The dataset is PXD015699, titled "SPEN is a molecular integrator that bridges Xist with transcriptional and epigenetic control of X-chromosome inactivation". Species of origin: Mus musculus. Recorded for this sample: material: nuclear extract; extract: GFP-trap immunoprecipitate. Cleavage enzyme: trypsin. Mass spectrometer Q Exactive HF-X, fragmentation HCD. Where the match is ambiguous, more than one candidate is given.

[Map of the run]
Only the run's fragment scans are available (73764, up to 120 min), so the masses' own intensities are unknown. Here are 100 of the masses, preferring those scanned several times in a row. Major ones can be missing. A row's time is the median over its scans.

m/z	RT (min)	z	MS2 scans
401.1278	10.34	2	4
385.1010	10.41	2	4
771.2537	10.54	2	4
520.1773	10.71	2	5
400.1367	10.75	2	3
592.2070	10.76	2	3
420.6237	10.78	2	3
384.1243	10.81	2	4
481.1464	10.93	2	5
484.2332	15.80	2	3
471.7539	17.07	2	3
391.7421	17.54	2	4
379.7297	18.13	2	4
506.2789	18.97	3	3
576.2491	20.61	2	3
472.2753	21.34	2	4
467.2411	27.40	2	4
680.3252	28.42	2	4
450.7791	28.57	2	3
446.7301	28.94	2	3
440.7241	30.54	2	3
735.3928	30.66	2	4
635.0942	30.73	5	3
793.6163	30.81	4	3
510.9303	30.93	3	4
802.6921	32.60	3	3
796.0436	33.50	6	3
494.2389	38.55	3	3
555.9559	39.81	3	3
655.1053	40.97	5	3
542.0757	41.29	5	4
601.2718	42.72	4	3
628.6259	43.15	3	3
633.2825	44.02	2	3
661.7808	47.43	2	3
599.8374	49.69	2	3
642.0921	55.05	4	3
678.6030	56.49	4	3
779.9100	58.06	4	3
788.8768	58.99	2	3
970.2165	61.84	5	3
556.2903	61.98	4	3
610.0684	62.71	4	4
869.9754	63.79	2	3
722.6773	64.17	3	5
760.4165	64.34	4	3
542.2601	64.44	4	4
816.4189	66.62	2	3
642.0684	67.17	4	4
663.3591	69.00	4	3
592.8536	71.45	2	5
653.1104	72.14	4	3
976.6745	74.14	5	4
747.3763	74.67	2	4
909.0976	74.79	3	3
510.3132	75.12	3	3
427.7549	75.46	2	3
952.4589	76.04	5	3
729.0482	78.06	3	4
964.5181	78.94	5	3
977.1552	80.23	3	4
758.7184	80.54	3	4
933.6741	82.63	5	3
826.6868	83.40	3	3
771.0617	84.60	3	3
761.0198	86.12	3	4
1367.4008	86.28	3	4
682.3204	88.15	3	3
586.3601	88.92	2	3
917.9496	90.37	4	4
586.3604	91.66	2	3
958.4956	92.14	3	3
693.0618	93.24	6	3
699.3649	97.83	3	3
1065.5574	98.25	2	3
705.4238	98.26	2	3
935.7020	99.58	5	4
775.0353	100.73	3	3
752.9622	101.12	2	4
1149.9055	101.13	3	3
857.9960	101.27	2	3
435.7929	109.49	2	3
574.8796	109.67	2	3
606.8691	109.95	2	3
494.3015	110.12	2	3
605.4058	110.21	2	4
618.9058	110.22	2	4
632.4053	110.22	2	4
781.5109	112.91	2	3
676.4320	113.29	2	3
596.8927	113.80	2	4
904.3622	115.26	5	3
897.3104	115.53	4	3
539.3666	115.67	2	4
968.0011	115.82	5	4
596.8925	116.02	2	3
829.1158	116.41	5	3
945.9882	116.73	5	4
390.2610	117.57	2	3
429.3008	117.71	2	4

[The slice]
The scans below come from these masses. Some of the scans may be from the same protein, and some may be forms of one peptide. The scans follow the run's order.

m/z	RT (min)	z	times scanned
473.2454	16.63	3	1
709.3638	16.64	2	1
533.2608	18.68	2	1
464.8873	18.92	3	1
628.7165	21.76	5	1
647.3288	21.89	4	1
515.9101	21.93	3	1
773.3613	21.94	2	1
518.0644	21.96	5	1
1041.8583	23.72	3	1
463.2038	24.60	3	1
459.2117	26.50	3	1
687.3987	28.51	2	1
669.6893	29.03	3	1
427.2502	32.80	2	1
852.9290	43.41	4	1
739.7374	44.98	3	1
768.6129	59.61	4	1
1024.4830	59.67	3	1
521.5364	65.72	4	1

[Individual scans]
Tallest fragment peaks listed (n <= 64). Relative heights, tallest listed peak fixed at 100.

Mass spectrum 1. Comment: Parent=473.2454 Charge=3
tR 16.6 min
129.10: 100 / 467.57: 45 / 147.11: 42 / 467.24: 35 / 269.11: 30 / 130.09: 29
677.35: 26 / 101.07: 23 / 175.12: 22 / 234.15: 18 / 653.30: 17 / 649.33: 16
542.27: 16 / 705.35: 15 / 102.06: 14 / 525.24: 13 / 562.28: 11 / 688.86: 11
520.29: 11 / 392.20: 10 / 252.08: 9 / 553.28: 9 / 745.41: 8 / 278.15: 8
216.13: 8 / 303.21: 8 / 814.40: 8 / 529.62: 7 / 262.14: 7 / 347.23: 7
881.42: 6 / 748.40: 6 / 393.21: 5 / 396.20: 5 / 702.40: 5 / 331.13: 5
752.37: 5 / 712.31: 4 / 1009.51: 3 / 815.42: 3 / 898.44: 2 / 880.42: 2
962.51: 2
Peptide: QQREQVEKNMK
Probability: 0.99
Fragment ions:
101.07 → a1
102.06 → imm. E
129.10 → y1-H2O
130.09 → y1-NH3
147.11 → y1
278.15 → y2
392.20 → y3
396.20 → b3-NH3
467.24 → prec-H2O+++
467.57 → prec-NH3+++
520.29 → y4
525.24 → b4-NH3
542.27 → b4
562.28 → b9-NH3++
649.33 → y5
653.30 → b5-NH3
748.40 → y6
752.37 → b6-NH3
880.42 → b7-H2O
881.42 → b7-NH3
898.44 → b7
1009.51 → b8-NH3
Likely co-fragmented peptide: MHNSEISK (2+, m/z 473.23): y2 234.15, b2 269.11, y3 347.23, y6 677.35, b6 712.31, y7 814.40

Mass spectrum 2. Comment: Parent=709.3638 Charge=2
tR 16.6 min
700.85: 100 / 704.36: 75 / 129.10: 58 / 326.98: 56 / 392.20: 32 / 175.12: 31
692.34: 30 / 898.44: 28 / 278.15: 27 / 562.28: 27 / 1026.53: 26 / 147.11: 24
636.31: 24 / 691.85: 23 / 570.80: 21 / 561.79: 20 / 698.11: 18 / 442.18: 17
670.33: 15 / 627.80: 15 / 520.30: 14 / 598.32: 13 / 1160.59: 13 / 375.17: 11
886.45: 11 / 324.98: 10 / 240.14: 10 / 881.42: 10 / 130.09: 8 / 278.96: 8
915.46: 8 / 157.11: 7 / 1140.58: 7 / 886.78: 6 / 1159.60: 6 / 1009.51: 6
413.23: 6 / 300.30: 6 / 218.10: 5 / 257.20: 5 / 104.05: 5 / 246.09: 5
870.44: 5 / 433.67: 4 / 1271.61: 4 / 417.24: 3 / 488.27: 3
The same neutral mass as scan 1, at another charge and at about the same time. Recurring here: scan 1's b7, y1, y2, y3 and y4.
Peptide: QQREQVEKNMK
Probability: 0.99
Fragment ions:
104.05 → imm. M
129.10 → y1-H2O
130.09 → y1-NH3
147.11 → y1
218.10 → int NM-CO
246.09 → int NM
278.15 → y2
375.17 → y3-NH3
392.20 → y3
413.23 → b3
520.30 → y4
561.79 → b9-H2O++
562.28 → b9-NH3++
570.80 → b9++
627.80 → b10-NH3++
636.31 → b10++
670.33 → b5
700.85 → prec-NH3++
870.44 → a7
881.42 → b7-NH3
898.44 → b7
1009.51 → b8-NH3
1026.53 → b8
1140.58 → b9
1271.61 → b10

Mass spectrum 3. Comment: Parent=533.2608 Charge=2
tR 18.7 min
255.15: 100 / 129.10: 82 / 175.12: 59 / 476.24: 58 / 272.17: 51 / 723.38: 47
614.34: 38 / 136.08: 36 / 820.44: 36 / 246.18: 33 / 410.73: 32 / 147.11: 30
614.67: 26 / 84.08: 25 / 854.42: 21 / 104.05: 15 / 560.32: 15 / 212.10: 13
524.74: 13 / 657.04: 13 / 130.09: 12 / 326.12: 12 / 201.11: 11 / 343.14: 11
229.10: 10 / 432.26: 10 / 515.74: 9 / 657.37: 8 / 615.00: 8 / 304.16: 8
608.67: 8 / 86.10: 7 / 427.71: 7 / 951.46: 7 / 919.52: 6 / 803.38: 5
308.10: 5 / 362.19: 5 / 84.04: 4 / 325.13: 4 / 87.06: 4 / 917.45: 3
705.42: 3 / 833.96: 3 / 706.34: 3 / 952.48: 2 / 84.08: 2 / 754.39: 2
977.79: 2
Peptide: NPMYQKER
Probability: 0.99
Fragment ions:
84.04 → imm. E-H2O
84.08 → imm. K-NH3
87.06 → a1
104.05 → imm. M
136.08 → imm. Y
175.12 → y1
212.10 → b2
304.16 → y2
325.13 → b3-H2O
326.12 → b3-NH3
343.14 → b3
362.19 → y5++
427.71 → y6++
432.26 → y3
476.24 → y7++
560.32 → y4
723.38 → y5
854.42 → y6

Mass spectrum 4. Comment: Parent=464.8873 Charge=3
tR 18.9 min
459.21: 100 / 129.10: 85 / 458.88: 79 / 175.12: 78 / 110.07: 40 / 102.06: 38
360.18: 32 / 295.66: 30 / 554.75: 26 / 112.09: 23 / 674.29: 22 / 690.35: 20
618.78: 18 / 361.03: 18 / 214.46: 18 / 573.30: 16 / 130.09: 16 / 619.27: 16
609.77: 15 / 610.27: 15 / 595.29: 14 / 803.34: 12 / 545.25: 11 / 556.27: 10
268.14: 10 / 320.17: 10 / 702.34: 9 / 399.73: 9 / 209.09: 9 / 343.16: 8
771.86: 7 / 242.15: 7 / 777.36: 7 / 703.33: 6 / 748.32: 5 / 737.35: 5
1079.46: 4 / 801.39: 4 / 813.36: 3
Peptide: QREMEEQMRR
Probability: 0.99
Fragment ions:
102.06 → imm. E
112.09 → imm. R-NH3
175.12 → y1
268.14 → b2-NH3
295.66 → y4++
360.18 → y5++
458.88 → prec-H2O+++
459.21 → prec-NH3+++
545.25 → b4
554.75 → y8++
573.30 → y4-NH3
609.77 → b9++
674.29 → b5
702.34 → y5-NH3
803.34 → b6

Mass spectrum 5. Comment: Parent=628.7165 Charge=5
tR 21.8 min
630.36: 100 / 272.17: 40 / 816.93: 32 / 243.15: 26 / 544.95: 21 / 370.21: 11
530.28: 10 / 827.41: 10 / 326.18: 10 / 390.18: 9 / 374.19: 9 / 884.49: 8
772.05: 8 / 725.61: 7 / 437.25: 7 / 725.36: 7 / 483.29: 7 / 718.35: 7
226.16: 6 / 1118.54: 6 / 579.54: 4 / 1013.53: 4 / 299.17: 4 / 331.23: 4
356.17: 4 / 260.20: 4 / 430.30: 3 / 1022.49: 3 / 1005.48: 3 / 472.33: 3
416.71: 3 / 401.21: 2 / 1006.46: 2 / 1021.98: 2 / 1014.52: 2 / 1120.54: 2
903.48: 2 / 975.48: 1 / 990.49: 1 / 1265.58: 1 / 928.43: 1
Peptide: GGKMPGGPKPGGGPGM[Oxidation]GAPGGHPKPPHRGGGEPR
Probability: 0.50
Alternatives: GGKM[Oxidation]PGGPKPGGGPGMGAPGGHPKPPHRGGGEPR (0.05); something unlisted (0.45)
These differ only in where the modification sits.
Fragment ions under the best match:
243.15 → b3
272.17 → y2
356.17 → b4-H2O
374.19 → b4
401.21 → y3
437.25 → int PGGPK
530.28 → y10++
544.95 → y16+++
816.93 → y16++

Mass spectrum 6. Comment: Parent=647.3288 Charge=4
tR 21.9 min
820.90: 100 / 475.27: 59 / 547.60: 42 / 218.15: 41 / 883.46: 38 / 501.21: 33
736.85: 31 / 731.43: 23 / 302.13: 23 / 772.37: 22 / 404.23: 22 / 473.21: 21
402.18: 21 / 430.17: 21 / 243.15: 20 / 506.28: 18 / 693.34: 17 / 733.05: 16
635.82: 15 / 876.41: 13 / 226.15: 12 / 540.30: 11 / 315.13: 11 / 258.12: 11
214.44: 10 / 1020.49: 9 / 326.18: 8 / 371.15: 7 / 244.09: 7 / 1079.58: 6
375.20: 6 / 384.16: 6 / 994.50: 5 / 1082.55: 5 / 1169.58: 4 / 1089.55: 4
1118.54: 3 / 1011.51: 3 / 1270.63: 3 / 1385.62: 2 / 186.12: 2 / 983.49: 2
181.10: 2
Peptide: GGKM[Oxidation]PGGPKPGGGPGMGAPGGHPKPPHR
Probability: 0.30
Alternatives: GGKMPGGPKPGGGPGM[Oxidation]GAPGGHPKPPHR (0.25); something unlisted (0.45)
These differ only in where the modification sits.
Fragment ions under the best match:
243.15 → b3
326.18 → b4-CH4SO
506.28 → y4
540.30 → y10++
731.43 → y6
733.05 → y24+++
1020.49 → b12-NH3
1079.58 → y10
1089.55 → b25++
Likely co-fragmented peptide: TAEPASDTSAQPKGPEGNGK (3+, m/z 647.98): b3 302.13, y4 375.20, y9 883.46, y13 1270.63

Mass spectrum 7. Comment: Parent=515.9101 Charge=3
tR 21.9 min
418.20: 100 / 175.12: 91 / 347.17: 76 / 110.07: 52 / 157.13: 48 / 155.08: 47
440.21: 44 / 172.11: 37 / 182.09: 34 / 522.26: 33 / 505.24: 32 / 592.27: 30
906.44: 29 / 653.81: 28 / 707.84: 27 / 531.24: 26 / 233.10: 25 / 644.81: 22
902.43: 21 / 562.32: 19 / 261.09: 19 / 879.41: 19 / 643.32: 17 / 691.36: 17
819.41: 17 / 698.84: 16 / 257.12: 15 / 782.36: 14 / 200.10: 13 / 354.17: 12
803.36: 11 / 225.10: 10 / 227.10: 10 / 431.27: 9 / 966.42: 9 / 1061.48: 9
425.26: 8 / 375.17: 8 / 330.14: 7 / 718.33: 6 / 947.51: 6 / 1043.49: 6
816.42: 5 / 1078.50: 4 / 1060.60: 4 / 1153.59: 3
Peptide: MEELHSQEMQKR
Probability: 0.99
Fragment ions:
110.07 → imm. H
175.12 → y1
233.10 → a2
261.09 → b2
431.27 → y3
522.26 → y8++
562.32 → y4
643.32 → y10++
691.36 → y5
698.84 → y11-H2O++
707.84 → y11++
819.41 → y6
906.44 → y7
1043.49 → y8

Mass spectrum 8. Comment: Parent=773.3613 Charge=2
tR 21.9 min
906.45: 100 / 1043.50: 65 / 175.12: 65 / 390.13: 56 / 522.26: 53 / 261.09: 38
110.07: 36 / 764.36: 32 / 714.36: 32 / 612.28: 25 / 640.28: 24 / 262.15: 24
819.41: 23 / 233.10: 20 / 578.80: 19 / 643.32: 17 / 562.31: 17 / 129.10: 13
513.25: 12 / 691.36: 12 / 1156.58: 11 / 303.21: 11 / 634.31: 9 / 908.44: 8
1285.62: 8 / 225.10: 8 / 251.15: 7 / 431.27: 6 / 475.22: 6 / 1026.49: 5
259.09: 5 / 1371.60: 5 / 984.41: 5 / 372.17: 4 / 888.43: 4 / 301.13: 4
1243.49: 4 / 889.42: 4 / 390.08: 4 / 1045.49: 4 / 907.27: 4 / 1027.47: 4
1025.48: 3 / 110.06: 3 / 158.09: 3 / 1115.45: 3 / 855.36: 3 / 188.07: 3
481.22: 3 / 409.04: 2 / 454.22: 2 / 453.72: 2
Same neutral mass as scan 7, in a different charge state and at about the same time. The peaks in common include scan 7's y3, y4, y5, y6, y7, y8, y8++ and y10++.
Peptide: MEELHSQEMQKR
Probability: 0.99
Fragment ions:
110.07 → imm. H
158.09 → y1-NH3
175.12 → y1
225.10 → int HS
233.10 → a2
251.15 → int LH
259.09 → int EE
261.09 → b2
303.21 → y2
372.17 → int EEL
390.13 → b3
431.27 → y3
453.72 → y7++
454.22 → y7++ M+1
513.25 → y8-H2O++
522.26 → y8++
562.31 → y4
578.80 → y9++
612.28 → a5
634.31 → y10-H2O++
640.28 → b5
643.32 → y10++
691.36 → y5
764.36 → prec-H2O++
819.41 → y6
855.36 → b7
888.43 → y7-H2O
889.42 → y7-NH3
906.45 → y7
984.41 → b8
1026.49 → y8-NH3
1043.50 → y8
1115.45 → b9
1156.58 → y9
1285.62 → y10
1371.60 → b11

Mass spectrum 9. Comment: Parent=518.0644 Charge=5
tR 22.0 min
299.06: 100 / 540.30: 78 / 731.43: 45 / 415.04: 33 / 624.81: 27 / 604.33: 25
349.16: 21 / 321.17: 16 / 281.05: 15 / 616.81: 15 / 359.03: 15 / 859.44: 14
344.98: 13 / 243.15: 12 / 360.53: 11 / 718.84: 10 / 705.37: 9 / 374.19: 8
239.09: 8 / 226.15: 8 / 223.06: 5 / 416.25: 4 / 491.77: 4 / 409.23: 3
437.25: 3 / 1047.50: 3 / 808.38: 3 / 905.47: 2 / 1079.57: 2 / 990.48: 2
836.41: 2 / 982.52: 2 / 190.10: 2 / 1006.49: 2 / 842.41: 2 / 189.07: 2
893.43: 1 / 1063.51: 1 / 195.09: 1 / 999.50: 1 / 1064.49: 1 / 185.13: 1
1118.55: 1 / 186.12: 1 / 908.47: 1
Peptide: GGKMPGGPKPGGGPGM[Oxidation]GAPGGHPKPPHR
Probability: 0.70
Alternatives: GGKM[Oxidation]PGGPKPGGGPGMGAPGGHPKPPHR (0.10); something unlisted (0.20)
These differ only in where the modification sits.
Fragment ions under the best match:
186.12 → int GK
195.09 → int GH
226.15 → int PK
243.15 → b3
349.16 → int PGGH
360.53 → y10+++
374.19 → b4
409.23 → y3
437.25 → int PGGPK
491.77 → y9++
540.30 → y10++
604.33 → y12++
616.81 → b15++
718.84 → b17++
731.43 → y6

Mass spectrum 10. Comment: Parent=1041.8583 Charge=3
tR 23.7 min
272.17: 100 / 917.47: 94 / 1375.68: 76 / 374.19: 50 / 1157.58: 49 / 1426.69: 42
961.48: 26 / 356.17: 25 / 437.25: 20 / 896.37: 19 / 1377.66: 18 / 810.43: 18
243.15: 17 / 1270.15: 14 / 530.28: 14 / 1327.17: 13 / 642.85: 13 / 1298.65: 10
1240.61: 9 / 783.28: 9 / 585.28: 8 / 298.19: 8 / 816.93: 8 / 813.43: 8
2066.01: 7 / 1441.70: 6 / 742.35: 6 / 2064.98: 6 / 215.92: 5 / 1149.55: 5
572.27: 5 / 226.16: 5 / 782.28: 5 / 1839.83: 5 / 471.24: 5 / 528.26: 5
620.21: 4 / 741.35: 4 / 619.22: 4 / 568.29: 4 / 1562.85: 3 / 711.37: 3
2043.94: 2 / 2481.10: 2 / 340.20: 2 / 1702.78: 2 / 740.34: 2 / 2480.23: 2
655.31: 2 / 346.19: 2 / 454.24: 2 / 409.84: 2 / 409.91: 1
Peptide: GGKMPGGPKPGGGPGMGAPGGHPKPPHRGGGEPR
Probability: 0.90
Fragment ions:
226.16 → int PK
243.15 → b3
272.17 → y2
340.20 → int GGPK
346.19 → a4
356.17 → b4-H2O
374.19 → b4
437.25 → int PGGPK
454.24 → b10++
471.24 → b5
528.26 → b6
530.28 → y10++
572.27 → y6
585.28 → b7
642.85 → y12++
711.37 → y13++
810.43 → b9
816.93 → y16++
1157.58 → y25++
1270.15 → y27++
1298.65 → y28++
1327.17 → y29++
1375.68 → y30++
1426.69 → b32++

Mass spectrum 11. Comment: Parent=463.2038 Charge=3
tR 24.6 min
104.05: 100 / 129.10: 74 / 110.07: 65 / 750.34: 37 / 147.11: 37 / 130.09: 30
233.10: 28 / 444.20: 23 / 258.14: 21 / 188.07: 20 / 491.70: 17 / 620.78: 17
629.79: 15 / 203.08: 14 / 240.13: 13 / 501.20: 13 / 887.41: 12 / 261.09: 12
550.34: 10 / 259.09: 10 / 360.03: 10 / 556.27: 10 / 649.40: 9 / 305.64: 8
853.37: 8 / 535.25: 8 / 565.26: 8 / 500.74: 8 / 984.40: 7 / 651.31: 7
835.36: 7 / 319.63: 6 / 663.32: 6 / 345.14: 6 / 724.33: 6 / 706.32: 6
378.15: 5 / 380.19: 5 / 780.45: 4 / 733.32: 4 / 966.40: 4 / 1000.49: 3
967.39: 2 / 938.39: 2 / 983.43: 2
Peptide: M[Oxidation]EE[Dehydrated]LHSQEMQK
Probability: 0.60
Alternatives: M[Oxidation]E[Dehydrated]ELHSQEMQK (0.30)
These differ only in where the modification sits.
Fragment ions under the best match:
104.05 → imm. M
110.07 → imm. H
129.10 → y1-H2O
130.09 → y1-NH3
147.11 → y1
233.10 → int EM-CO
258.14 → y2-NH3
261.09 → int EM
319.63 → b5++
345.14 → int SQE
444.20 → y7++
491.70 → b8++
500.74 → y8++
501.20 → b4
535.25 → y4
556.27 → y9++
620.78 → y10++
663.32 → y5
733.32 → y6-NH3
750.34 → y6
887.41 → y7
1000.49 → y8

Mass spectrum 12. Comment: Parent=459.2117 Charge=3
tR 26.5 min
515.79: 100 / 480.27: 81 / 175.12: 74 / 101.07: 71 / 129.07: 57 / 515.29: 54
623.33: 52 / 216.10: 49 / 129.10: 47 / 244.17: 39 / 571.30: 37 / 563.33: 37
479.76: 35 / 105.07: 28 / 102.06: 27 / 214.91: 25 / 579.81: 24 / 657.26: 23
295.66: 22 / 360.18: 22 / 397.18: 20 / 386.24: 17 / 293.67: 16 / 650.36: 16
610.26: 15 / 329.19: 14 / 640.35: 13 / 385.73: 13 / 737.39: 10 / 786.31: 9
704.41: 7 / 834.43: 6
Compared with scan 4, this peptide measures about 17.03 Da lighter. Shared peaks include scan 4's y1, y4++ and y5++. Shifted by that mass: that scan's b5 to 657.26, b6 to 786.31.
Peptide: [Gln->pyro-Glu]-QREMEEQMRR
Probability: 0.90
Fragment ions:
101.07 → imm. Q
102.06 → imm. E
175.12 → y1
295.66 → y4++
360.18 → y5++
397.18 → b3
657.26 → b5
786.31 → b6

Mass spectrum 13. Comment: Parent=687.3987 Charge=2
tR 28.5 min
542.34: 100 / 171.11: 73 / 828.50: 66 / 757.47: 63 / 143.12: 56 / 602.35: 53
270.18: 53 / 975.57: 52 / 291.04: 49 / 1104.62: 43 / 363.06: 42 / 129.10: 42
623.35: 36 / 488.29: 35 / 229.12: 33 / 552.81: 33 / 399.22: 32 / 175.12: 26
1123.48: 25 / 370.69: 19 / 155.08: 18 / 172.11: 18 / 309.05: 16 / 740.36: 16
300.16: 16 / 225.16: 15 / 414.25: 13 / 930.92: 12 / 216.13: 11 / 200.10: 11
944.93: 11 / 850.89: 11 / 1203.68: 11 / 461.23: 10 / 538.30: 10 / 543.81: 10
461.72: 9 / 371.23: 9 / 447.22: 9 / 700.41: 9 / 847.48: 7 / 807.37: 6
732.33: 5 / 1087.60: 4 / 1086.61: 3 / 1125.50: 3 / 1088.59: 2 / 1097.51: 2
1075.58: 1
Peptide: GIVEFASKPAARK
Probability: 0.99
Fragment ions:
129.10 → y1-H2O
143.12 → a2
171.11 → b2
216.13 → int SK
229.12 → int VE
270.18 → b3
399.22 → b4
447.22 → int VEFA
488.29 → y9++
542.34 → y5
543.81 → y10-H2O++
552.81 → y10++
602.35 → y11++
757.47 → y7
828.50 → y8
975.57 → y9
1086.61 → y10-H2O
1104.62 → y10
1203.68 → y11

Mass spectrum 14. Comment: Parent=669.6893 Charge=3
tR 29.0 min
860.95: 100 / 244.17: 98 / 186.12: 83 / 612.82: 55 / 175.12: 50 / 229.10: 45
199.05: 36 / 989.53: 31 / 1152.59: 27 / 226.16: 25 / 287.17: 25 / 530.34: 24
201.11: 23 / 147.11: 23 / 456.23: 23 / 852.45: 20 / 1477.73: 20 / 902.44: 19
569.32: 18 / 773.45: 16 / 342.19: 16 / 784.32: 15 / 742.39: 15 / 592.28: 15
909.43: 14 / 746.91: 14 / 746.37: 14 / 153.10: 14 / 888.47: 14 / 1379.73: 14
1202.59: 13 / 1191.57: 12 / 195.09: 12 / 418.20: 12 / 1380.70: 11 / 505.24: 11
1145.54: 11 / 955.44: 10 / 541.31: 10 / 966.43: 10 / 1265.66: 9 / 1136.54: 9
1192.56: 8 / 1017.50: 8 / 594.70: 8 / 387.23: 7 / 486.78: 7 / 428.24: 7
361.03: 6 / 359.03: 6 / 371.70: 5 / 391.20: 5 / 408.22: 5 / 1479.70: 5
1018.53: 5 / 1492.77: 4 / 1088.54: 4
Peptide: TGKPMINLYTDKDTGKPK
Probability: 0.99
Fragment ions:
147.11 → y1
186.12 → int GK
201.11 → int PM-CO
226.16 → y2-H2O
229.10 → int PM
244.17 → y2
287.17 → b3
342.19 → int PMI
371.70 → b7++
387.23 → y7++
391.20 → int NLY
428.24 → b8++
456.23 → int PMIN
530.34 → y5
569.32 → int PMINL
742.39 → b7
746.91 → y13++
773.45 → y7
852.45 → y15-NH3++
860.95 → y15++
888.47 → y8
989.53 → y9
1018.53 → b9
1152.59 → y10
1265.66 → y11
1379.73 → y12
1477.73 → b13
1492.77 → y13

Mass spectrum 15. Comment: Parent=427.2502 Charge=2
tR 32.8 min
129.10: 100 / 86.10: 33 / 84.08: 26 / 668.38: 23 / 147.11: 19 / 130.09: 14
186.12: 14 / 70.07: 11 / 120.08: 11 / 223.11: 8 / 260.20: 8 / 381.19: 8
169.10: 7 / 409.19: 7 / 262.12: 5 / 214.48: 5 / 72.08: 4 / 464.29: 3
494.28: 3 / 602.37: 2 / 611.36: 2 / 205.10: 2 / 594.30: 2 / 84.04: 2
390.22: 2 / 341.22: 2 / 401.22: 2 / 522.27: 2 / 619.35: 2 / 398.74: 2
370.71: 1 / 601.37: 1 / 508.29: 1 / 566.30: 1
Peptide: GKGFGFIK
Probability: 0.99
Fragment ions:
84.08 → imm. K-NH3
86.10 → imm. L/I
120.08 → imm. F
129.10 → y1-H2O
130.09 → y1-NH3
147.11 → y1
169.10 → b2-NH3
186.12 → b2
205.10 → int GF
260.20 → y2
262.12 → int GFG
390.22 → y7-NH3++
398.74 → y7++
409.19 → int GFGF
464.29 → y4
594.30 → b6
611.36 → y5
668.38 → y6

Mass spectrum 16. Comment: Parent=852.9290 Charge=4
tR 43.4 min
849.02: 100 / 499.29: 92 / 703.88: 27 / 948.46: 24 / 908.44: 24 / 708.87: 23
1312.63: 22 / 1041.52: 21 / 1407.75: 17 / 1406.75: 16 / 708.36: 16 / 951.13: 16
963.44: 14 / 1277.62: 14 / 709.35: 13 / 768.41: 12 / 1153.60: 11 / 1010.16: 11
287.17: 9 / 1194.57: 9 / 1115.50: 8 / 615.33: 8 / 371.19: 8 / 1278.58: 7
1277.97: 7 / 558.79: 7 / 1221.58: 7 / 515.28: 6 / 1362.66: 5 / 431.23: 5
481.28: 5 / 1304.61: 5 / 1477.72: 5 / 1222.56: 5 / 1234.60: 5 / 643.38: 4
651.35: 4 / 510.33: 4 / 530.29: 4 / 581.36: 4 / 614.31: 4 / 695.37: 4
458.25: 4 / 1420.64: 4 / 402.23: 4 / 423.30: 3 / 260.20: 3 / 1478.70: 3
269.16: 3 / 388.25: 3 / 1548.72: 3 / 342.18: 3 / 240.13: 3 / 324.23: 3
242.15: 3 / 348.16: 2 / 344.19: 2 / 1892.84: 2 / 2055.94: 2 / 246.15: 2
Peptide: TGKPMINLYTDKDTGKPKGEATVSFDDPPSAK
Probability: 0.90
Fragment ions:
269.16 → b3-H2O
287.17 → b3
342.18 → int PMI
402.23 → y4
481.28 → y5-H2O
499.29 → y5
614.31 → y6
963.44 → y9
1041.52 → y29+++
1234.60 → b11
1277.62 → y24++
1420.64 → y14
1477.72 → b13

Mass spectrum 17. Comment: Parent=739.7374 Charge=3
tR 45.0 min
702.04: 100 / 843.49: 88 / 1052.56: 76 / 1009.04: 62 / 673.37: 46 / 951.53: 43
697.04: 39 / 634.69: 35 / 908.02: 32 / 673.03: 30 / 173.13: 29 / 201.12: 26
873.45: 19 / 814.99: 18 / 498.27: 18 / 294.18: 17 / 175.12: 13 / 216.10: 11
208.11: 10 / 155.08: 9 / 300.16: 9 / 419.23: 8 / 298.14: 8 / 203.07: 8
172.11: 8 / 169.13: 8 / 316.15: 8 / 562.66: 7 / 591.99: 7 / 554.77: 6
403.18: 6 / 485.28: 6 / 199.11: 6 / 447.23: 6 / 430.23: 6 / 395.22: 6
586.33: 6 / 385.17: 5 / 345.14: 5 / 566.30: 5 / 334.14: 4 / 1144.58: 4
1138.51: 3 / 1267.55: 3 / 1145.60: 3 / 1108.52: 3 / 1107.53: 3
Peptide: ISDSEGFKANLSLLRRPGEK
Probability: 0.90
Fragment ions:
155.08 → int PG
173.13 → a2
201.12 → b2
203.07 → int SD
298.14 → b3-H2O
316.15 → b3
334.14 → int EGF
385.17 → b4-H2O
403.18 → b4
430.23 → y4
586.33 → y5
634.69 → y17+++
673.03 → y18+++
673.37 → y18+++ M+1
702.04 → y19+++
814.99 → y14++
843.49 → y15++
908.02 → y16++
951.53 → y17++
1009.04 → y18++
1052.56 → y19++

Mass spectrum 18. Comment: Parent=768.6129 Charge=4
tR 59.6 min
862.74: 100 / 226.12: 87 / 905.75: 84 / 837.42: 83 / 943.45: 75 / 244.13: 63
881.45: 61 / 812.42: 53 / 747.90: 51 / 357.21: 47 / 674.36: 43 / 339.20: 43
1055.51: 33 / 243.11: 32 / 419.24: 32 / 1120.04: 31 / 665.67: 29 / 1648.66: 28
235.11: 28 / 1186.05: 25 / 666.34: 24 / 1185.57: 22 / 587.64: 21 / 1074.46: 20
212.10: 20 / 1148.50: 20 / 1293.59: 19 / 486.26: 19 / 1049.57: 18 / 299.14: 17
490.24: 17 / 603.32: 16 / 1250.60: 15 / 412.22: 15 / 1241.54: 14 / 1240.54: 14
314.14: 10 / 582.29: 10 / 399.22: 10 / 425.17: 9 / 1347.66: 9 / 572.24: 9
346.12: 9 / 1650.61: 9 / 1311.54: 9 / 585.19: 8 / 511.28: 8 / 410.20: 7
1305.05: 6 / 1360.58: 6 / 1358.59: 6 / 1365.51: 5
Peptide: DKLESEMEDAYHEHQANLLRQDLMR
Probability: 0.99
Fragment ions:
226.12 → b2-H2O
235.11 → int AY
244.13 → b2
339.20 → b3-H2O
346.12 → int ESE
357.21 → b3
419.24 → y3
486.26 → b4
572.24 → b14+++
587.64 → y14+++
665.67 → y16+++
747.90 → y12++
812.42 → y13++
862.74 → y21+++
905.75 → y22+++
943.45 → y23+++
1055.51 → y17++
1120.04 → y18++
1185.57 → y19++
1293.59 → y21++
1311.54 → b11

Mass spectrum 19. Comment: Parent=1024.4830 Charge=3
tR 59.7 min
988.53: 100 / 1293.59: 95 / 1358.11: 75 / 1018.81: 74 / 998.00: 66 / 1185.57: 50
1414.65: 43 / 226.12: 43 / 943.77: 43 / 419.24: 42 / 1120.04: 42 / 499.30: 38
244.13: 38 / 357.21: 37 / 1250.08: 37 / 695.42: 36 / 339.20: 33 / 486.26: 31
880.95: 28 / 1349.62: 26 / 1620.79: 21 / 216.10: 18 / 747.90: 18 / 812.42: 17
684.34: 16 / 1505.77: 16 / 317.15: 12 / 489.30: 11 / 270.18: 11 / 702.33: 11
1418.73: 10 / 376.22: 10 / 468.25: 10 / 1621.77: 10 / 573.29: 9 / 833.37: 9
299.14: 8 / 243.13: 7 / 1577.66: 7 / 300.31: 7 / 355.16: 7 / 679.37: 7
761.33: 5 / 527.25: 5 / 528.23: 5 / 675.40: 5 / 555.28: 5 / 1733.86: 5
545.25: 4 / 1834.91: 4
The same neutral mass as scan 18, in a different charge state and at about the same time. Shared peaks include scan 18's b3, b4, y3, y12++, y13++, y18++, y19++ and y21++.
Peptide: DKLESEMEDAYHEHQANLLRQDLMR
Probability: 0.99
Fragment ions:
226.12 → b2-H2O
243.13 → int LE
244.13 → b2
339.20 → b3-H2O
357.21 → b3
419.24 → y3
468.25 → b4-H2O
486.26 → b4
555.28 → b5-H2O
573.29 → b5
679.37 → y11++
702.33 → b6
747.90 → y12++
812.42 → y13++
833.37 → b7
880.95 → y14++
998.00 → y16++
1018.81 → prec-NH3+++
1120.04 → y18++
1185.57 → y19++
1250.08 → y20++
1293.59 → y21++
1349.62 → y22-NH3++
1358.11 → y22++
1414.65 → y23++
1577.66 → b13

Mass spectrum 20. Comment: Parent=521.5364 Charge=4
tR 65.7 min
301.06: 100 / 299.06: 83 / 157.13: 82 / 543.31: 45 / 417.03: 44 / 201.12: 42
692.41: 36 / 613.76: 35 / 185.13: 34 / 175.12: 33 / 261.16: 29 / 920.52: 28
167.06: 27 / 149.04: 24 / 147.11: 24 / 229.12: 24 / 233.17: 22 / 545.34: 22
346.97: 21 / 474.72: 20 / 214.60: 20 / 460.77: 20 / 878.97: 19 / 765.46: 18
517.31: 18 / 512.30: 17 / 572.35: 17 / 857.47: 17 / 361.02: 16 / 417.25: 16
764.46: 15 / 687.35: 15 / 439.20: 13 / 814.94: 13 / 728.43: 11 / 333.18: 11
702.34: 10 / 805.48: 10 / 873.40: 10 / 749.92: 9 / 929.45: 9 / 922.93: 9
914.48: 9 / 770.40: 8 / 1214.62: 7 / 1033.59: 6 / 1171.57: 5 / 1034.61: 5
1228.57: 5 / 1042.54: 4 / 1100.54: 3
Peptide: ALAAEEIRQMLEGKPLADK
Probability: 0.99
Fragment ions:
147.11 → y1
157.13 → a2
185.13 → b2
333.18 → y3
543.31 → y5
728.43 → y7
749.92 → y13++
857.47 → y8
878.97 → y15++
914.48 → y16++

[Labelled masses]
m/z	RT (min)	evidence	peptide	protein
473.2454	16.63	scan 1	QQREQVEKNMK	Sfpq
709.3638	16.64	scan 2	QQREQVEKNMK	Sfpq
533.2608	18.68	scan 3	NPMYQKER	Sfpq
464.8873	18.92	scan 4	QREMEEQMRR	Sfpq
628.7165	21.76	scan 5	GGKMPGGPKPGGGPGM[Oxidation]GAPGGHPKPPHRGGGEPR (uncertain)	Sfpq, if the peptide is right
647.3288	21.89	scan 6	GGKM[Oxidation]PGGPKPGGGPGMGAPGGHPKPPHR (only a guess)	Sfpq, if the peptide is right
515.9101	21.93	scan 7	MEELHSQEMQKR	Sfpq
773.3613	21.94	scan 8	MEELHSQEMQKR	Sfpq
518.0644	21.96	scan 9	GGKMPGGPKPGGGPGM[Oxidation]GAPGGHPKPPHR (uncertain)	Sfpq, if the peptide is right
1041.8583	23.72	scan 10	GGKMPGGPKPGGGPGMGAPGGHPKPPHRGGGEPR	Sfpq
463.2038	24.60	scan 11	M[Oxidation]EE[Dehydrated]LHSQEMQK (site uncertain)	Sfpq
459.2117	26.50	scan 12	[Gln->pyro-Glu]-QREMEEQMRR	Sfpq
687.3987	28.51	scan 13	GIVEFASKPAARK	Sfpq
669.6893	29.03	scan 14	TGKPMINLYTDKDTGKPK	Taf15
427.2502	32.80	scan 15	GKGFGFIK	Sfpq
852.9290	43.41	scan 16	TGKPMINLYTDKDTGKPKGEATVSFDDPPSAK	Taf15
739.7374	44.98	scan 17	ISDSEGFKANLSLLRRPGEK	Sfpq
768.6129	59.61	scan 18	DKLESEMEDAYHEHQANLLRQDLMR	Sfpq
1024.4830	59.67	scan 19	DKLESEMEDAYHEHQANLLRQDLMR	Sfpq
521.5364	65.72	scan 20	ALAAEEIRQMLEGKPLADK	Wrnip1

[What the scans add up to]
- Scans 1, 2, 3, 4, 7, 8, 10, 11, 12, 13, 15, 17, 18 and 19: 10 peptides of Splicing factor, proline- and glutamine-rich (Sfpq, Q8VIJ6). These scans cover residues 201-234, 264-283, 323-330, 406-418, 459-466, 495-505, 509-533, 541-552 and 574-583 of its 699 residues. Scans 5, 6 and 9 may belong here too.
- Scans 14 and 16: 2 peptides of TAF15 RNA polymerase II, TATA box binding protein (TBP)-associated factor (Taf15, Q8BQ46). These scans cover residues 264-295 of its 557 residues.